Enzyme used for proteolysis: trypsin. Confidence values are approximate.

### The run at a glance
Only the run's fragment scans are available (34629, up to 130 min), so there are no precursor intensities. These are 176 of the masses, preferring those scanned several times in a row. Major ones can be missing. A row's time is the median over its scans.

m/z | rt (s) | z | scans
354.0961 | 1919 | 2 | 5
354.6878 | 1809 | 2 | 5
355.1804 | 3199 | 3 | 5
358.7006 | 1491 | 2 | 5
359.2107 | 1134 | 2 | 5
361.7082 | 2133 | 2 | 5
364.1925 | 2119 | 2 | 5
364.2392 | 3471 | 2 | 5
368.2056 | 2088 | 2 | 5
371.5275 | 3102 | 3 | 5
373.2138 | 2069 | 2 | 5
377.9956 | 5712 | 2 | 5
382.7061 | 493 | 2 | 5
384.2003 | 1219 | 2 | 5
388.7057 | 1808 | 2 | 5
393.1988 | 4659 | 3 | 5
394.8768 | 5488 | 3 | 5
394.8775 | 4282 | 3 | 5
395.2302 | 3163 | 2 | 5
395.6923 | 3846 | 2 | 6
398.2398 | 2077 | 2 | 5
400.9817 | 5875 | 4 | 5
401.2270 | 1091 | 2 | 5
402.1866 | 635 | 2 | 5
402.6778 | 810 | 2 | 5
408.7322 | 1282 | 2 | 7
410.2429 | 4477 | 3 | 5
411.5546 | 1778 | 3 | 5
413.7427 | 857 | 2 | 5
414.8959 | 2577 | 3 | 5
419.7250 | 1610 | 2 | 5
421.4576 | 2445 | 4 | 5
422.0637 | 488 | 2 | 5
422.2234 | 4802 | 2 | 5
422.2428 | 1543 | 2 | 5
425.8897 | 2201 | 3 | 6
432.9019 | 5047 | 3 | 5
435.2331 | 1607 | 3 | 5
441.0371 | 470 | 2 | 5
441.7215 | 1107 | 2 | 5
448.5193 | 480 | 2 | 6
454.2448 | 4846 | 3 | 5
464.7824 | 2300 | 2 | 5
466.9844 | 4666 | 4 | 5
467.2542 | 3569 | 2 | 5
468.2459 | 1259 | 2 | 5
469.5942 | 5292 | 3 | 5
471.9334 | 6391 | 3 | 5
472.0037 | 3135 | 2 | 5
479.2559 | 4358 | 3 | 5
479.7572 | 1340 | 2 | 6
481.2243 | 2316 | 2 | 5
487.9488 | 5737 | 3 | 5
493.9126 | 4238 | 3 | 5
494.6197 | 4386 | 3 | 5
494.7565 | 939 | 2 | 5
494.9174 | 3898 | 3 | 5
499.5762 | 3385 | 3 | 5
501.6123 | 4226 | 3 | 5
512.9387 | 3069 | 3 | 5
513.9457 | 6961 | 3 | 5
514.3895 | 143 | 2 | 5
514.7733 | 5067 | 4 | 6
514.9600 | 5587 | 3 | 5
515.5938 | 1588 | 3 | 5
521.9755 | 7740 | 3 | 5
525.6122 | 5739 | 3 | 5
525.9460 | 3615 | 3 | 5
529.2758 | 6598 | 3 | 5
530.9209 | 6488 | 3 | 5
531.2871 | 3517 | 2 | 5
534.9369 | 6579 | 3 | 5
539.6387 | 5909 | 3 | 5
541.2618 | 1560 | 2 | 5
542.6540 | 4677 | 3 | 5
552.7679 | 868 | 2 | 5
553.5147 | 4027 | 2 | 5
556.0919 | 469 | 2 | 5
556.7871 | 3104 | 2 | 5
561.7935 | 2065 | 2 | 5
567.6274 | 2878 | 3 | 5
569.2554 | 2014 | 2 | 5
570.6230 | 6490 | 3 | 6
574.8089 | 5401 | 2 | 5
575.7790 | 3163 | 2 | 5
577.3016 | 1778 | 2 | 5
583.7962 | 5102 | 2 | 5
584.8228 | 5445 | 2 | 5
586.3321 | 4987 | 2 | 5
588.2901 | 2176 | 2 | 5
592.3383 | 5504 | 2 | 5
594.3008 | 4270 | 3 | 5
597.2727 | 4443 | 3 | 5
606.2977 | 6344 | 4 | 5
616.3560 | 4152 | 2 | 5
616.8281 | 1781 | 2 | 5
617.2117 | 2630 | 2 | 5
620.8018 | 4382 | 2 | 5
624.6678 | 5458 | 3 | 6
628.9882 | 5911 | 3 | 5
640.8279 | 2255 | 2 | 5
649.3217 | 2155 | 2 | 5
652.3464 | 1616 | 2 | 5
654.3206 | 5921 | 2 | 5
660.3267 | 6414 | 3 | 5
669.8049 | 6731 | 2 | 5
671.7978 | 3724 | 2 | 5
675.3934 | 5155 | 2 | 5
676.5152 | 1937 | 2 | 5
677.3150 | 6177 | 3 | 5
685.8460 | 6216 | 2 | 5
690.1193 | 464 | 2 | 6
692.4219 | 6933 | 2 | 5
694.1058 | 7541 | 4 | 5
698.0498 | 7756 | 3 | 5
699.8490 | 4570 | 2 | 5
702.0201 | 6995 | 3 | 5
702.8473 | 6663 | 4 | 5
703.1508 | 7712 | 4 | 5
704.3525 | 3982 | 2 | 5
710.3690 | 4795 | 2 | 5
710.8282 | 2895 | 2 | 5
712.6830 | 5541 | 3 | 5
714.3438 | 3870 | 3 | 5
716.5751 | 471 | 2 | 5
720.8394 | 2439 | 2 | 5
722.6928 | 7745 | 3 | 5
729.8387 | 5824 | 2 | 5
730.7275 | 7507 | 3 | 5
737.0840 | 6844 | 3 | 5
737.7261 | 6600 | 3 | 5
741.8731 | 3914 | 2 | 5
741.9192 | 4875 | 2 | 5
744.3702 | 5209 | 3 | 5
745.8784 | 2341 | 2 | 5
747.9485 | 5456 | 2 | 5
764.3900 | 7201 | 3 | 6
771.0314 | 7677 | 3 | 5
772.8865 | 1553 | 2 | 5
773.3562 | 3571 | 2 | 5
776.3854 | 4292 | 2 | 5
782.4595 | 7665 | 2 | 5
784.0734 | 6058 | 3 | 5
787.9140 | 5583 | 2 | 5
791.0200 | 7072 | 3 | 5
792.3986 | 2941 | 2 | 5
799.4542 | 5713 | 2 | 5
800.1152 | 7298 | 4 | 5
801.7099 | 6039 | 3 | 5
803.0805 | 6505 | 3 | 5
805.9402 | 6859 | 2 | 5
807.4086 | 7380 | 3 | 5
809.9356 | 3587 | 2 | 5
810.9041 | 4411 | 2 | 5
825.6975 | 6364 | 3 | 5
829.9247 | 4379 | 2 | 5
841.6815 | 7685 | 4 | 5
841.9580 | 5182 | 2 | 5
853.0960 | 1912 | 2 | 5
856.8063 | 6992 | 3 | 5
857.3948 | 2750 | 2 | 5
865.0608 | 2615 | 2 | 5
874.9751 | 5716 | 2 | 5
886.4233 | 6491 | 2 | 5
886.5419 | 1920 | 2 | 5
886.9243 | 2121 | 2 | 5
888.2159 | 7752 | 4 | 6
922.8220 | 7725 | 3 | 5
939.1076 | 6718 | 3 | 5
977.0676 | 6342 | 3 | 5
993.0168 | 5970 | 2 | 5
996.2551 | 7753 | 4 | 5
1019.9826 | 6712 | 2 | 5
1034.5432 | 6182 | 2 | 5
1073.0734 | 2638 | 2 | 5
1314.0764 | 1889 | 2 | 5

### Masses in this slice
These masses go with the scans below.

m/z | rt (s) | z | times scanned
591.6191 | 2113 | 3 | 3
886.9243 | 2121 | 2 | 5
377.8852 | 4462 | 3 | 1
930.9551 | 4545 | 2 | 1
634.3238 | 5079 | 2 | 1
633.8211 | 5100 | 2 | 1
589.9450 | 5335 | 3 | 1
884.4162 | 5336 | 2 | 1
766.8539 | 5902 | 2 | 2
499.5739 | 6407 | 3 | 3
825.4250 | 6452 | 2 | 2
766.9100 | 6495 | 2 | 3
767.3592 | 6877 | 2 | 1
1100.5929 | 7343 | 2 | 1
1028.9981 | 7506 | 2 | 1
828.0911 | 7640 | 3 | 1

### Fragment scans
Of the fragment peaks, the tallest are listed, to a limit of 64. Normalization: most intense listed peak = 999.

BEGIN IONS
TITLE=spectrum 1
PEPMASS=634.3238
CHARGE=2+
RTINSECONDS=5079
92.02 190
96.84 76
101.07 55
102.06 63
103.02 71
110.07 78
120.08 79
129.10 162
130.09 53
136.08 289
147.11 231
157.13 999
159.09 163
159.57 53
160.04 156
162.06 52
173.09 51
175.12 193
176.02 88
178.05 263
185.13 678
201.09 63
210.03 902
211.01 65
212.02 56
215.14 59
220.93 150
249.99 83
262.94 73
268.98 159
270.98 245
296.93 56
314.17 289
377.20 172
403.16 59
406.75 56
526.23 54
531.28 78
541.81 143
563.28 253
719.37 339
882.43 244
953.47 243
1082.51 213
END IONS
Assigned peaks:
m/z 157.13: a2
m/z 185.13: b2
m/z 719.37: y6
m/z 136.08: immonium Y
m/z 314.17: b3
m/z 563.28: y4
m/z 882.43: y7
m/z 953.47: y8
m/z 147.11: y1
m/z 1082.51: y9
m/z 377.20: y3
m/z 159.09: immonium W
m/z 129.10: y1-18
m/z 201.09: internal-EA
m/z 102.06: immonium E
m/z 130.09: y1-17
m/z 173.09: internal-EA-28
Interpretation: ALEAYGVWTEK at M+1 [confident, 99%]

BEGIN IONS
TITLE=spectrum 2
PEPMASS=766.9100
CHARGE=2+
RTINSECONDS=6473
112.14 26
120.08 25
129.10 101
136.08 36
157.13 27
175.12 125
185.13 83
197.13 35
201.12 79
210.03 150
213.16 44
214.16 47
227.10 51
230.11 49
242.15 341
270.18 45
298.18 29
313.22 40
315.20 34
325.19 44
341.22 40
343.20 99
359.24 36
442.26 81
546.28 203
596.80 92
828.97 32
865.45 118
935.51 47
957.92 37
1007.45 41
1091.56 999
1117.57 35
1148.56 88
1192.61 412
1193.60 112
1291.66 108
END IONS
Assigned peaks:
m/z 1091.56: y9
m/z 1192.61: y10
m/z 242.15: b3
m/z 546.28: y9(2+)
m/z 175.12: y1
m/z 865.45: y7
m/z 1291.66: y11
m/z 596.80: y10(2+)
m/z 185.13: internal-AI
m/z 442.26: b5
m/z 201.12: internal-VT
m/z 227.10: internal-PE
m/z 214.16: a3
m/z 270.18: internal-GIV
m/z 213.16: internal-IV
m/z 313.22: a4
m/z 341.22: b4
m/z 359.24: y3
m/z 298.18: internal-VTP
m/z 157.13: internal-AI-28
m/z 120.08: immonium F
Interpretation: AGIVTPEMEFVAIR [probable, 90%]

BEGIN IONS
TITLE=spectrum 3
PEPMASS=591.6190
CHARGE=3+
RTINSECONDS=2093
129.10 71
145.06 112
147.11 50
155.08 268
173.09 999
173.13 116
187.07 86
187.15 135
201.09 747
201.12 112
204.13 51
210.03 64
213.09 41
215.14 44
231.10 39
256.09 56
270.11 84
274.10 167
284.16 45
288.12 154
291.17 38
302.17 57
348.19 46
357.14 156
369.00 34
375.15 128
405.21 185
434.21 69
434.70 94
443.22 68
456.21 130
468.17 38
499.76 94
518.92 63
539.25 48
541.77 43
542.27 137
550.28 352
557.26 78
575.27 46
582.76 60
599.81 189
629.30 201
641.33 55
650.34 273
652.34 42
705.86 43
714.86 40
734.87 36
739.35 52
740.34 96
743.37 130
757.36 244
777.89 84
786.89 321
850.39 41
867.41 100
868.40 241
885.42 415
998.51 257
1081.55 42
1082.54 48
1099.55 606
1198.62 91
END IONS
Assigned peaks:
m/z 173.09: a2
m/z 201.09: b2
m/z 1099.55: y11
m/z 885.42: y9
m/z 550.28: y11(2+)
m/z 786.89: y16(2+)
m/z 650.34: y13(2+)
m/z 998.51: y10
m/z 757.36: y8
m/z 868.40: y9-17
m/z 629.30: y7
m/z 599.81: y12(2+)
m/z 405.21: y5
m/z 274.10: internal-ESG
m/z 288.12: b3
m/z 542.27: y6
m/z 187.15: internal-TI-28
m/z 743.37: y15(2+)
m/z 375.15: internal-SGET
m/z 173.13: internal-TV-28
m/z 145.06: internal-SG
m/z 201.12: internal-TV
m/z 867.41: y9-18
m/z 740.34: y8-17
m/z 499.76: y10(2+)
m/z 434.70: y9-17(2+)
m/z 1198.62: y12
m/z 187.07: internal-GE
m/z 777.89: y16-18(2+)
m/z 270.11: b3-18
m/z 129.10: y1-18
m/z 434.21: y9-18(2+)
m/z 443.22: y9(2+)
m/z 302.17: internal-TVT
m/z 256.09: internal-ESG-18
m/z 641.33: y13-18(2+)
m/z 739.35: y8-18
m/z 204.13: y2
m/z 147.11: y1
m/z 1082.54: y11-17
m/z 348.19: y4
m/z 284.16: internal-TVT-18
m/z 215.14: internal-TI
m/z 541.77: y11-17(2+)
m/z 705.86: y14-18(2+)
m/z 1081.55: y11-18
m/z 213.09: internal-ET-18
m/z 714.86: y14(2+)
m/z 231.10: internal-ET
m/z 291.17: y3
Interpretation: AESGETVTIQQSHGGSGK [confident, 99%]

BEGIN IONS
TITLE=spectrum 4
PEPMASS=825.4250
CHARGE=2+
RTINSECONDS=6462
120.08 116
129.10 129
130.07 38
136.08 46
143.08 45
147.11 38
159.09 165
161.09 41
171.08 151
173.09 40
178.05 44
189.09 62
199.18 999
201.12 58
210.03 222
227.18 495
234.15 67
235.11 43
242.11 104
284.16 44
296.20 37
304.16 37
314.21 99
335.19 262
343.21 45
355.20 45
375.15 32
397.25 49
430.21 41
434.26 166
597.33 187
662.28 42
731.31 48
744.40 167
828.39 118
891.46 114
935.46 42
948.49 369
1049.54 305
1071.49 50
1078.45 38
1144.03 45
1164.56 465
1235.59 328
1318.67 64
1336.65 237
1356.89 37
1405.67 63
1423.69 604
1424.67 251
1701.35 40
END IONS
Assigned peaks:
m/z 199.18: a2
m/z 1423.69: y13
m/z 227.18: b2
m/z 1164.56: y10
m/z 948.49: y8
m/z 1235.59: y11
m/z 1049.54: y9
m/z 335.19: y3
m/z 1336.65: y12
m/z 597.33: y5
m/z 744.40: y6
m/z 434.26: y4
m/z 171.08: internal-ST-18
m/z 129.10: y1-18
m/z 120.08: immonium F
m/z 891.46: y7
m/z 314.21: b3
m/z 234.15: y2
m/z 1405.67: y13-18
m/z 189.09: internal-ST
m/z 201.12: internal-LS
m/z 397.25: b4-18
m/z 136.08: immonium Y
m/z 161.09: internal-ST-28
m/z 173.09: internal-TA
m/z 147.11: y1
m/z 296.20: b3-18
m/z 375.15: internal-STAD
Interpretation: LLSTADTGFFYVTSK [confident, 99%]

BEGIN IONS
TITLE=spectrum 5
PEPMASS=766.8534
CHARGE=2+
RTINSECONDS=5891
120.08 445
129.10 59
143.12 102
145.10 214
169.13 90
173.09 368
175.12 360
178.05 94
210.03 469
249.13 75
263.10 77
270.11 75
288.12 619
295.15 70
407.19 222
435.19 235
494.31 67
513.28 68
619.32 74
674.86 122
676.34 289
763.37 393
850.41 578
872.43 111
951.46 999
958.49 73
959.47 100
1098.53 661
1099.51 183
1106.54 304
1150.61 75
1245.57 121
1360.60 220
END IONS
Assigned peaks:
m/z 951.46: y9
m/z 1098.53: y10
m/z 288.12: b3
m/z 850.41: y8
m/z 120.08: immonium F
m/z 763.37: y7
m/z 173.09: b2
m/z 175.12: y1
m/z 676.34: y6
m/z 435.19: b4
m/z 407.19: a4
m/z 1360.60: y12
m/z 145.10: a2
m/z 263.10: internal-DF
m/z 270.11: b3-18
m/z 619.32: y5
m/z 295.15: internal-FF
Interpretation: TADFFTSSGPEAFR [confident, 99%]

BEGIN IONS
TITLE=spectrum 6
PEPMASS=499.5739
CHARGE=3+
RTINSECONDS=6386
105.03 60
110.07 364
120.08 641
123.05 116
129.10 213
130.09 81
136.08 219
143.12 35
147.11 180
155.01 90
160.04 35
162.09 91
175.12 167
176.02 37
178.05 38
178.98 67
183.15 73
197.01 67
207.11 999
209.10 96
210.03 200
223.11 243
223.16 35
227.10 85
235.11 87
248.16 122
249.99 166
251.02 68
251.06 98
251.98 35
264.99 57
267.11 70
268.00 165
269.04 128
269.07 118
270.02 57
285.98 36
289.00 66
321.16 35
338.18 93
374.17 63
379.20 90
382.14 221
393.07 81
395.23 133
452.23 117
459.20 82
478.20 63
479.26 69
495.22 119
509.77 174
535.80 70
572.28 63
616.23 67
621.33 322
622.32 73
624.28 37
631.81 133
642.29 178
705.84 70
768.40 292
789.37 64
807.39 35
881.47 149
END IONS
Assigned peaks:
m/z 207.11: a2
m/z 120.08: immonium F
m/z 110.07: immonium H
m/z 621.33: y5
m/z 768.40: y6
m/z 382.14: internal-DEH
m/z 129.10: y1-18
m/z 147.11: y1
m/z 509.77: y8(2+)
m/z 881.47: y7
m/z 395.23: y3
m/z 631.81: y10(2+)
m/z 248.16: y2
m/z 495.22: internal-DEHI
m/z 235.11: b2
m/z 227.10: internal-PE
m/z 130.09: y1-17
m/z 267.11: internal-EH
m/z 616.23: b5
m/z 374.17: internal-FPE
Interpretation: SFDEHIFPEFTK [confident, 99%]

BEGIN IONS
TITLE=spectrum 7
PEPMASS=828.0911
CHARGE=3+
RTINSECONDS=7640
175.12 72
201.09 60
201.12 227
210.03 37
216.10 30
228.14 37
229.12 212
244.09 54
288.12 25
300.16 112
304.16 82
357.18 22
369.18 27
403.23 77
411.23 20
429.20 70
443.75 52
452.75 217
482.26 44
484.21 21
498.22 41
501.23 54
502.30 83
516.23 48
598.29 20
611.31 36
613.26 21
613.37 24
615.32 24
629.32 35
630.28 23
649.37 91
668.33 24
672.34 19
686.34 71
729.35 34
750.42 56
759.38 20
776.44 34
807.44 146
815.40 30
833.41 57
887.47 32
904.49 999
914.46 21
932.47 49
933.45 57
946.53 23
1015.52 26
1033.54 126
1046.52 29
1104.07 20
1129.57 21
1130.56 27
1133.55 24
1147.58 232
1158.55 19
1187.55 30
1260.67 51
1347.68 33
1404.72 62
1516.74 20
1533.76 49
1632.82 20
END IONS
Assigned peaks:
m/z 904.49: y8
m/z 1147.58: y10
m/z 201.12: internal-SL
m/z 452.75: y8(2+)
m/z 229.12: internal-VE
m/z 807.44: y7
m/z 1033.54: y9
m/z 649.37: y5
m/z 502.30: y4
m/z 304.16: y2
m/z 403.23: y3
m/z 175.12: y1
m/z 1404.72: y13
m/z 201.09: internal-AE
m/z 750.42: y6
m/z 244.09: internal-NE
m/z 443.75: y8-18(2+)
m/z 1260.67: y11
m/z 1533.76: y14
m/z 228.14: internal-LN
m/z 1347.68: y12
m/z 887.47: y8-17
m/z 216.10: internal-NE-28
m/z 1130.56: y10-17
m/z 1015.52: y9-18
m/z 288.12: internal-AES
m/z 357.18: internal-LNE
m/z 1129.57: y10-18
m/z 1516.74: y14-17
m/z 1632.82: y15
Interpretation: ELAESLGFVEGSLNEPGTFVVER at M+3 [probable, 90%]

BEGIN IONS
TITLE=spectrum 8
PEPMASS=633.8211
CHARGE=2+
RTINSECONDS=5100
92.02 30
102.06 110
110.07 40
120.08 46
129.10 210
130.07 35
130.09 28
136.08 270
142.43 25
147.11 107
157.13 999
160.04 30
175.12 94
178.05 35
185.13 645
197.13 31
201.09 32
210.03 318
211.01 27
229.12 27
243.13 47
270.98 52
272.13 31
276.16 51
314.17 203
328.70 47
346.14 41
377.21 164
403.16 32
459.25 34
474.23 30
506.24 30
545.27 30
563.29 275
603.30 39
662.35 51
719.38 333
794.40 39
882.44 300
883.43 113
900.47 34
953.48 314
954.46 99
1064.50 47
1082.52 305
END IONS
Assigned peaks:
m/z 157.13: a2
m/z 185.13: b2
m/z 719.38: y6
m/z 953.48: y8
m/z 1082.52: y9
m/z 882.44: y7
m/z 563.29: y4
m/z 136.08: immonium Y
m/z 129.10: y1-18
m/z 314.17: b3
m/z 377.21: y3
m/z 102.06: immonium E
m/z 147.11: y1
m/z 276.16: y2
m/z 243.13: internal-LE
m/z 1064.50: y9-18
m/z 201.09: internal-EA
m/z 506.24: internal-YGVW
m/z 545.27: y4-18
m/z 130.09: y1-17
Interpretation: ALEAYGVWTEK [confident, 99%]

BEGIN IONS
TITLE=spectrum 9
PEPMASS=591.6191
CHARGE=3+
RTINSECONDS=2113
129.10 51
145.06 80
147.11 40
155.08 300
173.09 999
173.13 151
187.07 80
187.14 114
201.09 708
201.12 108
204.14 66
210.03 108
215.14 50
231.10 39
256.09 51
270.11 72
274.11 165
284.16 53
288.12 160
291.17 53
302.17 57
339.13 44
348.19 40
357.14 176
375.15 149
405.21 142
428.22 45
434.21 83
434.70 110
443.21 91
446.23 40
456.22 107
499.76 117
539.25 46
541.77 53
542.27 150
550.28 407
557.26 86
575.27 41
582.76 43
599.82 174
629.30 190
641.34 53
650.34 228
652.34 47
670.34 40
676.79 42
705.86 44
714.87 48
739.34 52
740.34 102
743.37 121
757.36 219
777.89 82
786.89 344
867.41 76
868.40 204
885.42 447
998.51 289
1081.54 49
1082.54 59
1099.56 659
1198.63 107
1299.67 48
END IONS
Same precursor as scan 3 and at about the same time. Shared peaks include scan 3's y11, y11(2+), y12, y12(2+), y13(2+), y14(2+), y15(2+) and y16(2+).
Assigned peaks:
m/z 173.09: a2
m/z 201.09: b2
m/z 1099.56: y11
m/z 885.42: y9
m/z 550.28: y11(2+)
m/z 786.89: y16(2+)
m/z 998.51: y10
m/z 650.34: y13(2+)
m/z 757.36: y8
m/z 868.40: y9-17
m/z 629.30: y7
m/z 599.82: y12(2+)
m/z 274.11: internal-ESG
m/z 288.12: b3
m/z 173.13: internal-TV-28
m/z 542.27: y6
m/z 375.15: internal-SGET
m/z 405.21: y5
m/z 743.37: y15(2+)
m/z 499.76: y10(2+)
m/z 187.14: internal-TI-28
m/z 434.70: y9-17(2+)
m/z 201.12: internal-TV
m/z 1198.63: y12
m/z 740.34: y8-17
m/z 443.21: y9(2+)
m/z 434.21: y9-18(2+)
m/z 777.89: y16-18(2+)
m/z 145.06: internal-SG
m/z 187.07: internal-GE
m/z 867.41: y9-18
m/z 270.11: b3-18
m/z 204.14: y2
m/z 1082.54: y11-18 13C
m/z 302.17: internal-TVT
m/z 284.16: internal-TVT-18
m/z 641.34: y13-18(2+)
m/z 291.17: y3
m/z 541.77: y11-17(2+)
m/z 256.09: internal-ESG-18
m/z 129.10: y1-18
m/z 215.14: internal-TI
m/z 1081.54: y11-18
m/z 714.87: y14(2+)
m/z 1299.67: y13
m/z 705.86: y14-18(2+)
m/z 348.19: y4
m/z 147.11: y1
m/z 231.10: internal-ET
Interpretation: AESGETVTIQQSHGGSGK [confident, 99%]

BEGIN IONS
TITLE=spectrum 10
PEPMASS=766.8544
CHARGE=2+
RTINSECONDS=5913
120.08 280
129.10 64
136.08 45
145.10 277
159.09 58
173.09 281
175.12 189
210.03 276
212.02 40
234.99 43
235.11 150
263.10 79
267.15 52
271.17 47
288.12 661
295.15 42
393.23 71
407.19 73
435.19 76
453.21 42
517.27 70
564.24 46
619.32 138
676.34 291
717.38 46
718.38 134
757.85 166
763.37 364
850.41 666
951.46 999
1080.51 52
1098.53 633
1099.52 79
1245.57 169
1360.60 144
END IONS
The same precursor as scan 5 and at about the same time. Recurring here: that scan's b4, y1, y5, y6, y7, y8, y9 and y10.
Assigned peaks:
m/z 951.46: y9
m/z 850.41: y8
m/z 288.12: b3
m/z 1098.53: y10
m/z 763.37: y7
m/z 676.34: y6
m/z 173.09: b2
m/z 120.08: immonium F
m/z 145.10: a2
m/z 175.12: y1
m/z 757.85: parent-18(2+)
m/z 235.11: internal-DF-28
m/z 619.32: y5
m/z 263.10: internal-DF
m/z 435.19: b4
m/z 407.19: a4
m/z 393.23: y3
m/z 1080.51: y10-18
m/z 267.15: internal-FF-28
m/z 564.24: b5-18
m/z 295.15: internal-FF
Interpretation: TADFFTSSGPEAFR [confident, 99%]

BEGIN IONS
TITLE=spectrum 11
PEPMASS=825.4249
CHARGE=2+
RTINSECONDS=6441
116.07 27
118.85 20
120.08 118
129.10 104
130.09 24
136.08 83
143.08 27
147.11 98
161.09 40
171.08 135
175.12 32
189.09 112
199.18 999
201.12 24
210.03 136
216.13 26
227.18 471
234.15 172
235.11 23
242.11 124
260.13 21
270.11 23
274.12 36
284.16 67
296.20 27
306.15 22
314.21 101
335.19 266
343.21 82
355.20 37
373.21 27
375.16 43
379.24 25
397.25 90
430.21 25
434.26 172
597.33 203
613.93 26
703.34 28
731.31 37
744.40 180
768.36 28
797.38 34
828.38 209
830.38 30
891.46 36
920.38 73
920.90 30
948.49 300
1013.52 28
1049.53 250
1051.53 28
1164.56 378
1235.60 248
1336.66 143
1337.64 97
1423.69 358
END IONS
Same precursor as scan 4 and at about the same time. The peaks in common include scan 4's y5, y6, y7, y8, y9, y10, y11 and y13.
Assigned peaks:
m/z 199.18: a2
m/z 227.18: b2
m/z 1164.56: y10
m/z 1423.69: y13
m/z 948.49: y8
m/z 335.19: y3
m/z 1049.53: y9
m/z 1235.60: y11
m/z 597.33: y5
m/z 744.40: y6
m/z 234.15: y2
m/z 434.26: y4
m/z 171.08: internal-ST-18
m/z 242.11: internal-STA-18
m/z 120.08: immonium F
m/z 189.09: internal-ST
m/z 129.10: y1-18
m/z 314.21: b3
m/z 147.11: y1
m/z 397.25: b4-18
m/z 136.08: immonium Y
m/z 375.16: internal-STAD
m/z 161.09: internal-ST-28
m/z 891.46: y7
m/z 703.34: y13-18(2+)
m/z 296.20: b3-18
m/z 373.21: internal-LSTA
m/z 216.13: y2-18
m/z 130.09: y1-17
m/z 201.12: internal-LS
m/z 260.13: internal-STA
Interpretation: LLSTADTGFFYVTSK [confident, 99%]

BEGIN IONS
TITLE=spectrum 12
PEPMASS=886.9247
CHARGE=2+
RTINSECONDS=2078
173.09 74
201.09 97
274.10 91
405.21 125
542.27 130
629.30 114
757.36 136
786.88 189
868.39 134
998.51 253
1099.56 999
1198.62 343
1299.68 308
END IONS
The same neutral mass as scan 3, at another charge and at about the same time. The peaks in common include that scan's y5, y6, y7, y8, y10, y11, y12 and y16(2+).
Assigned peaks:
m/z 1099.56: y11
m/z 1198.62: y12
m/z 1299.68: y13
m/z 998.51: y10
m/z 786.88: y16(2+)
m/z 757.36: y8
m/z 868.39: y9-17
m/z 542.27: y6
m/z 405.21: y5
m/z 629.30: y7
m/z 201.09: b2
m/z 274.10: internal-ESG
m/z 173.09: a2
Interpretation: AESGETVTIQQSHGGSGK [confident, 99%]

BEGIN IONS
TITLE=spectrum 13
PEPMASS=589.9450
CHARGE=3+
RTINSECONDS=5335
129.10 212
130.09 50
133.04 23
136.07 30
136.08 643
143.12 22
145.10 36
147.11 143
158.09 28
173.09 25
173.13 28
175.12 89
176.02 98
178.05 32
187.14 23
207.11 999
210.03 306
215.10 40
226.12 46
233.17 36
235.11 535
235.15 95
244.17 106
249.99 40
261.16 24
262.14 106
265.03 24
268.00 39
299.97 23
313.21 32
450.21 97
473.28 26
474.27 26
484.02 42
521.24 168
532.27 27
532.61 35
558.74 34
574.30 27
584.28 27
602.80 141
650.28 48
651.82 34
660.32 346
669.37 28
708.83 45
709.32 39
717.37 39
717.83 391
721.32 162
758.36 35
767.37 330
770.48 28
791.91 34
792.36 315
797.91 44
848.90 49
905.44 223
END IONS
Assigned peaks:
m/z 207.11: a2
m/z 136.08: immonium Y
m/z 235.11: b2
m/z 717.83: y14(2+)
m/z 660.32: y13(2+)
m/z 767.37: y15(2+)
m/z 792.36: y8
m/z 905.44: y9
m/z 129.10: y1-18
m/z 521.24: y5
m/z 721.32: y7
m/z 147.11: y1
m/z 602.80: y12(2+)
m/z 262.14: y2
m/z 450.21: y4
m/z 130.09: y1-17
m/z 848.90: y16(2+)
m/z 650.28: y6
m/z 708.83: y14-18(2+)
m/z 215.10: internal-VD
m/z 709.32: y14-17(2+)
m/z 758.36: y15-18(2+)
m/z 651.82: y13-17(2+)
m/z 584.28: parent-17(3+)
m/z 574.30: y11(2+)
Interpretation: AYVDN[Deamidated]GNKLAAEAGMDK [confident, 98%]

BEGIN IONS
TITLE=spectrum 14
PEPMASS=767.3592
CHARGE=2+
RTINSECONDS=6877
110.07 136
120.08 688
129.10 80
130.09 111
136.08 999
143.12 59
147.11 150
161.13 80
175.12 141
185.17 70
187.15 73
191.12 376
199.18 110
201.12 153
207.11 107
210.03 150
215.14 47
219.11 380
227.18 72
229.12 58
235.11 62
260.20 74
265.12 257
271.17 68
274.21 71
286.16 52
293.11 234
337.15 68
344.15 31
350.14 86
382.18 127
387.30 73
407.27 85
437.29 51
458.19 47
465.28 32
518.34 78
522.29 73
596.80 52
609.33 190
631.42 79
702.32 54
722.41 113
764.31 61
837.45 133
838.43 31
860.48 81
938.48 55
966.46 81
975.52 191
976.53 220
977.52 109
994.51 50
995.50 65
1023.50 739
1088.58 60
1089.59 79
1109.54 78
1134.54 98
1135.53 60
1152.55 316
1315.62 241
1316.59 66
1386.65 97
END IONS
Assigned peaks:
m/z 136.08: immonium Y
m/z 1023.50: y9
m/z 120.08: immonium F
m/z 219.11: b2
m/z 191.12: a2
m/z 1152.55: y10
m/z 265.12: internal-YE-28
m/z 1315.62: y11
m/z 293.11: internal-YE
m/z 609.33: y5
m/z 201.12: internal-IS
m/z 147.11: y1
m/z 837.45: y7
m/z 382.18: b3
m/z 722.41: y6
m/z 130.09: y1-17
m/z 207.11: internal-AY-28
m/z 1134.54: y10-18
m/z 1386.65: y12
m/z 350.14: internal-YEG
m/z 407.27: y3
m/z 129.10: y1-18
m/z 260.20: y2
m/z 522.29: y4
m/z 235.11: internal-AY
m/z 1135.53: y10-17
m/z 229.12: internal-DI
Interpretation: FAYEGEDISDFIK [confident, 99%]

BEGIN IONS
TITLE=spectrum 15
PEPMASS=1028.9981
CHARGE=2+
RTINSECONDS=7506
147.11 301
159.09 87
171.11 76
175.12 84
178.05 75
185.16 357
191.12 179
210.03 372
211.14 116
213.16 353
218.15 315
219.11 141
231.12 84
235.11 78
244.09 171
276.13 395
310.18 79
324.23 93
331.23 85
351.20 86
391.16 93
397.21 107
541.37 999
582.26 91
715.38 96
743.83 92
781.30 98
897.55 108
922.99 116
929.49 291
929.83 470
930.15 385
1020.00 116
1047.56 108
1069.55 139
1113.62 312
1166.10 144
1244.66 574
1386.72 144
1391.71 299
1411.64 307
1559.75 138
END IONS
Assigned peaks:
m/z 541.37: y5
m/z 1244.66: y11
m/z 276.13: b3
m/z 218.15: y2
m/z 1113.62: y10
m/z 147.11: y1
m/z 1391.71: y12
m/z 191.12: a2
m/z 244.09: internal-DQ
m/z 219.11: b2
m/z 211.14: internal-LP
m/z 1020.00: parent-18(2+)
m/z 897.55: y8
m/z 324.23: internal-LPL
m/z 391.16: internal-FDQ
m/z 331.23: y3
Interpretation: AFGFDQFMSEENLPLLAK [probable, 90%]

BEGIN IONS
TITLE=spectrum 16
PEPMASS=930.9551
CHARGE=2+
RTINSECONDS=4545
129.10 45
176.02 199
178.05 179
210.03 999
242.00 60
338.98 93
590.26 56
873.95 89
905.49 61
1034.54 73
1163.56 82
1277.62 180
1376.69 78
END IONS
Assigned peaks:
m/z 1277.62: y10
m/z 1163.56: y9
m/z 1376.69: y11
m/z 1034.54: y8
m/z 905.49: y7
Interpretation: INEQVNEEWISDKTR [probable, 90%]

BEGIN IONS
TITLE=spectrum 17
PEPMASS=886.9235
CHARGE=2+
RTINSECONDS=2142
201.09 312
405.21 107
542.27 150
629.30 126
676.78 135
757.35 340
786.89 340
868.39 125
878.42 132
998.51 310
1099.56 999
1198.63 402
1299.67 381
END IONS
Same precursor as scan 12. The peaks in common include scan 12's y6, y7, y8, y10, y11, y12, y13 and y16(2+).
Assigned peaks:
m/z 1099.56: y11
m/z 1198.63: y12
m/z 1299.67: y13
m/z 786.89: y16(2+)
m/z 757.35: y8
m/z 201.09: b2
m/z 998.51: y10
m/z 542.27: y6
m/z 878.42: parent-17(2+)
m/z 629.30: y7
m/z 868.39: y9-17
m/z 405.21: y5
Interpretation: AESGETVTIQQSHGGSGK [confident, 99%]

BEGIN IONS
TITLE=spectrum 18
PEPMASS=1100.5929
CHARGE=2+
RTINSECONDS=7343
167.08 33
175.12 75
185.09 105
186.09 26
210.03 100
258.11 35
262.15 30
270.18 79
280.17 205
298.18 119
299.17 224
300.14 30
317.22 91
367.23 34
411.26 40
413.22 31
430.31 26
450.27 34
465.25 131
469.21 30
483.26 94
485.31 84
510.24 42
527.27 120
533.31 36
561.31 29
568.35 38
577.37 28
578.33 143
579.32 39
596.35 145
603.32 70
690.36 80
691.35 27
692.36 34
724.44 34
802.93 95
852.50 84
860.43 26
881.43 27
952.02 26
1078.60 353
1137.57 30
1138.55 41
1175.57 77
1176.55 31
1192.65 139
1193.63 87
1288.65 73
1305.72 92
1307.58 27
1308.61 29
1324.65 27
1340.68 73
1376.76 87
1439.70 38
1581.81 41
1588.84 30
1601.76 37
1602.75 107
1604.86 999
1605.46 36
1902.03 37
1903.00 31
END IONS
Assigned peaks:
m/z 1604.86: y15
m/z 1078.60: y10
m/z 299.17: b3
m/z 280.17: internal-PSI-18
m/z 596.35: b6
m/z 578.33: b6-18
m/z 1192.65: y11
m/z 465.25: b5-18
m/z 527.27: internal-PMALN
m/z 298.18: internal-PSI
m/z 185.09: internal-PS
m/z 802.93: y15(2+)
m/z 483.26: b5
m/z 1305.72: y12
m/z 317.22: y3
m/z 1376.76: y13
m/z 852.50: y8
m/z 579.32: b6-17
m/z 568.35: a6
m/z 1902.03: y18
m/z 258.11: internal-EGA
m/z 724.44: y6
m/z 167.08: internal-PS-18
m/z 413.22: internal-IPMA
m/z 300.14: internal-PMA
m/z 577.37: y5
m/z 186.09: internal-GQ
m/z 430.31: y4
Interpretation: IGQPSIPMALNPEGAFFIGLK [confident, 99%]

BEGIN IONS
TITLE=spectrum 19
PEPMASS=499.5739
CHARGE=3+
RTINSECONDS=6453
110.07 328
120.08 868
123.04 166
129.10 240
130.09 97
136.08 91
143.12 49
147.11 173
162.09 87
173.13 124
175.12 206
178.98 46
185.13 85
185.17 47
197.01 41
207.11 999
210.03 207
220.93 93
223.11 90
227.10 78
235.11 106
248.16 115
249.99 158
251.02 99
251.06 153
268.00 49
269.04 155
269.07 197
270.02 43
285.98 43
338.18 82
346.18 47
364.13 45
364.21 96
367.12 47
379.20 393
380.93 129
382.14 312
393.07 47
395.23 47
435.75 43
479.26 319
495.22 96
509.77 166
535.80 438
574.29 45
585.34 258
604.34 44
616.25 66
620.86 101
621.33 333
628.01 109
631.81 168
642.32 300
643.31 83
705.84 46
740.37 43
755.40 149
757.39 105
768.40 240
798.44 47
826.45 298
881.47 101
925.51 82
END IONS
The same precursor as scan 6. The peaks in common include that scan's y1, y2, y3, y5, y6, y7, y8(2+) and y10(2+).
Assigned peaks:
m/z 207.11: a2
m/z 120.08: immonium F
m/z 621.33: y5
m/z 110.07: immonium H
m/z 382.14: internal-DEH
m/z 768.40: y6
m/z 129.10: y1-18
m/z 147.11: y1
m/z 631.81: y10(2+)
m/z 509.77: y8(2+)
m/z 248.16: y2
m/z 235.11: b2
m/z 881.47: y7
m/z 130.09: y1-17
m/z 495.22: internal-DEHI
m/z 395.23: y3
m/z 574.29: y9(2+)
m/z 364.13: internal-DEH-18
Interpretation: SFDEHIFPEFTK [confident, 99%]

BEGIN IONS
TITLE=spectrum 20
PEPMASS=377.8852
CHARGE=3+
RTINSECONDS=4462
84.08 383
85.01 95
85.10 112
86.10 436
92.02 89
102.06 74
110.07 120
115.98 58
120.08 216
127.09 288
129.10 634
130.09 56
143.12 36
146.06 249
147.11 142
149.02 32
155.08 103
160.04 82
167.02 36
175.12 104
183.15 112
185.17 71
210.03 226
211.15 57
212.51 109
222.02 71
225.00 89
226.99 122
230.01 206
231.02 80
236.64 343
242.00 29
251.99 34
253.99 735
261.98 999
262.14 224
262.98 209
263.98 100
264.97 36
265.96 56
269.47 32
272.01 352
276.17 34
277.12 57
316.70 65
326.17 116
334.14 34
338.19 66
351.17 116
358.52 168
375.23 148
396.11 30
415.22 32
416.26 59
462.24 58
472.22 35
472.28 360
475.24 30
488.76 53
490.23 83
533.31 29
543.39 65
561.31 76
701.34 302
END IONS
Assigned peaks:
m/z 129.10: y1-18
m/z 86.10: immonium L/I
m/z 84.08: immonium K-17
m/z 472.28: y4
m/z 236.64: y4(2+)
m/z 262.14: y2
m/z 120.08: immonium F
m/z 375.23: y3
m/z 147.11: y1
m/z 326.17: internal-PLD
m/z 561.31: b5
m/z 102.06: immonium E
m/z 462.24: internal-KFEG
m/z 211.15: b2-17
m/z 130.09: y1-17
m/z 334.14: internal-FEG
m/z 533.31: a5
Interpretation: VKFEGVPLDK [probable, 90%]

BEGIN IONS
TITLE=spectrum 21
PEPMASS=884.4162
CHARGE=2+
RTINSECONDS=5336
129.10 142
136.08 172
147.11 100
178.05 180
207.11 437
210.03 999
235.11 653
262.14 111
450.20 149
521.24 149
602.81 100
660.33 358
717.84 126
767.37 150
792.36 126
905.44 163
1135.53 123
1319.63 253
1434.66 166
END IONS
The same neutral mass as scan 13, at another charge and at about the same time. Recurring here: that scan's y4, y5, y8, y9, y12(2+), y13(2+), y14(2+) and y15(2+).
Assigned peaks:
m/z 235.11: b2
m/z 207.11: a2
m/z 660.33: y13(2+)
m/z 1319.63: y13
m/z 136.08: immonium Y
m/z 1434.66: y14
m/z 905.44: y9
m/z 767.37: y15(2+)
m/z 450.20: y4
m/z 521.24: y5
m/z 129.10: y1-18
m/z 792.36: y8
m/z 717.84: y14(2+)
m/z 262.14: y2
m/z 147.11: y1
m/z 602.81: y12(2+)
Interpretation: AYVDN[Deamidated]GNKLAAEAGMDK [probable, 95%]

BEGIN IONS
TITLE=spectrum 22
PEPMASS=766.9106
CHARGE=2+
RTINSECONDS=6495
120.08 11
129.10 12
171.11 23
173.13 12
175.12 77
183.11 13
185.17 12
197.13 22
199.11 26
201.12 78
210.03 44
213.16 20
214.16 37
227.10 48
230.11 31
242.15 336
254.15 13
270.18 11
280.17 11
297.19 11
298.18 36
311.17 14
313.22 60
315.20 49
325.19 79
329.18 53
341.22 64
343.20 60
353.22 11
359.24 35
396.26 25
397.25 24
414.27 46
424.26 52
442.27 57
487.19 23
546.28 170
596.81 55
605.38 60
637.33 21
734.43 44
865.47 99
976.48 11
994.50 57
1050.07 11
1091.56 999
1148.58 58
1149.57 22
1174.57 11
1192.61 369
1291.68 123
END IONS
The same precursor as scan 2 and at about the same time. Shared peaks include scan 2's y1, y3, y7, y9, y9(2+), y10, y10(2+) and y11.
Assigned peaks:
m/z 1091.56: y9
m/z 1192.61: y10
m/z 242.15: b3
m/z 546.28: y9(2+)
m/z 1291.68: y11
m/z 865.47: y7
m/z 201.12: internal-VT
m/z 175.12: y1
m/z 341.22: b4
m/z 605.38: y5
m/z 313.22: a4
m/z 442.27: b5
m/z 994.50: y8
m/z 596.81: y10(2+)
m/z 424.26: b5-18
m/z 227.10: internal-PE
m/z 414.27: a5
m/z 734.43: y6
m/z 214.16: a3
m/z 298.18: internal-VTP
m/z 359.24: y3
m/z 199.11: internal-TP
m/z 171.11: internal-GI
m/z 487.19: internal-PEME
m/z 213.16: internal-IV
m/z 183.11: internal-VT-18
m/z 173.13: internal-VT-28
m/z 185.17: internal-IV-28
m/z 270.18: internal-GIV
m/z 120.08: immonium F
m/z 280.17: internal-VTP-18
Interpretation: AGIVTPEMEFVAIR [confident, 99%]

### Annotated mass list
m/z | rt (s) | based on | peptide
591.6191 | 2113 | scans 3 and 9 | AESGETVTIQQSHGGSGK
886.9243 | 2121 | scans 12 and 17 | AESGETVTIQQSHGGSGK
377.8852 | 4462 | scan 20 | VKFEGVPLDK
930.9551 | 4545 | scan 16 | INEQVNEEWISDKTR
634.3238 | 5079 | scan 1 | ALEAYGVWTEK at M+1
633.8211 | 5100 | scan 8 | ALEAYGVWTEK
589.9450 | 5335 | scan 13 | AYVDN[Deamidated]GNKLAAEAGMDK
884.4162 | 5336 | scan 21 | AYVDN[Deamidated]GNKLAAEAGMDK
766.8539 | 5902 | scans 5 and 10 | TADFFTSSGPEAFR
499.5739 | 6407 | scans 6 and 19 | SFDEHIFPEFTK
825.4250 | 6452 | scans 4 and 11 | LLSTADTGFFYVTSK
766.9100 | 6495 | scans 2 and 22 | AGIVTPEMEFVAIR
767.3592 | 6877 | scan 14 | FAYEGEDISDFIK
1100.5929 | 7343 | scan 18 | IGQPSIPMALNPEGAFFIGLK
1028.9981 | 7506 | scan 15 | AFGFDQFMSEENLPLLAK
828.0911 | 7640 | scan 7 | ELAESLGFVEGSLNEPGTFVVER at M+3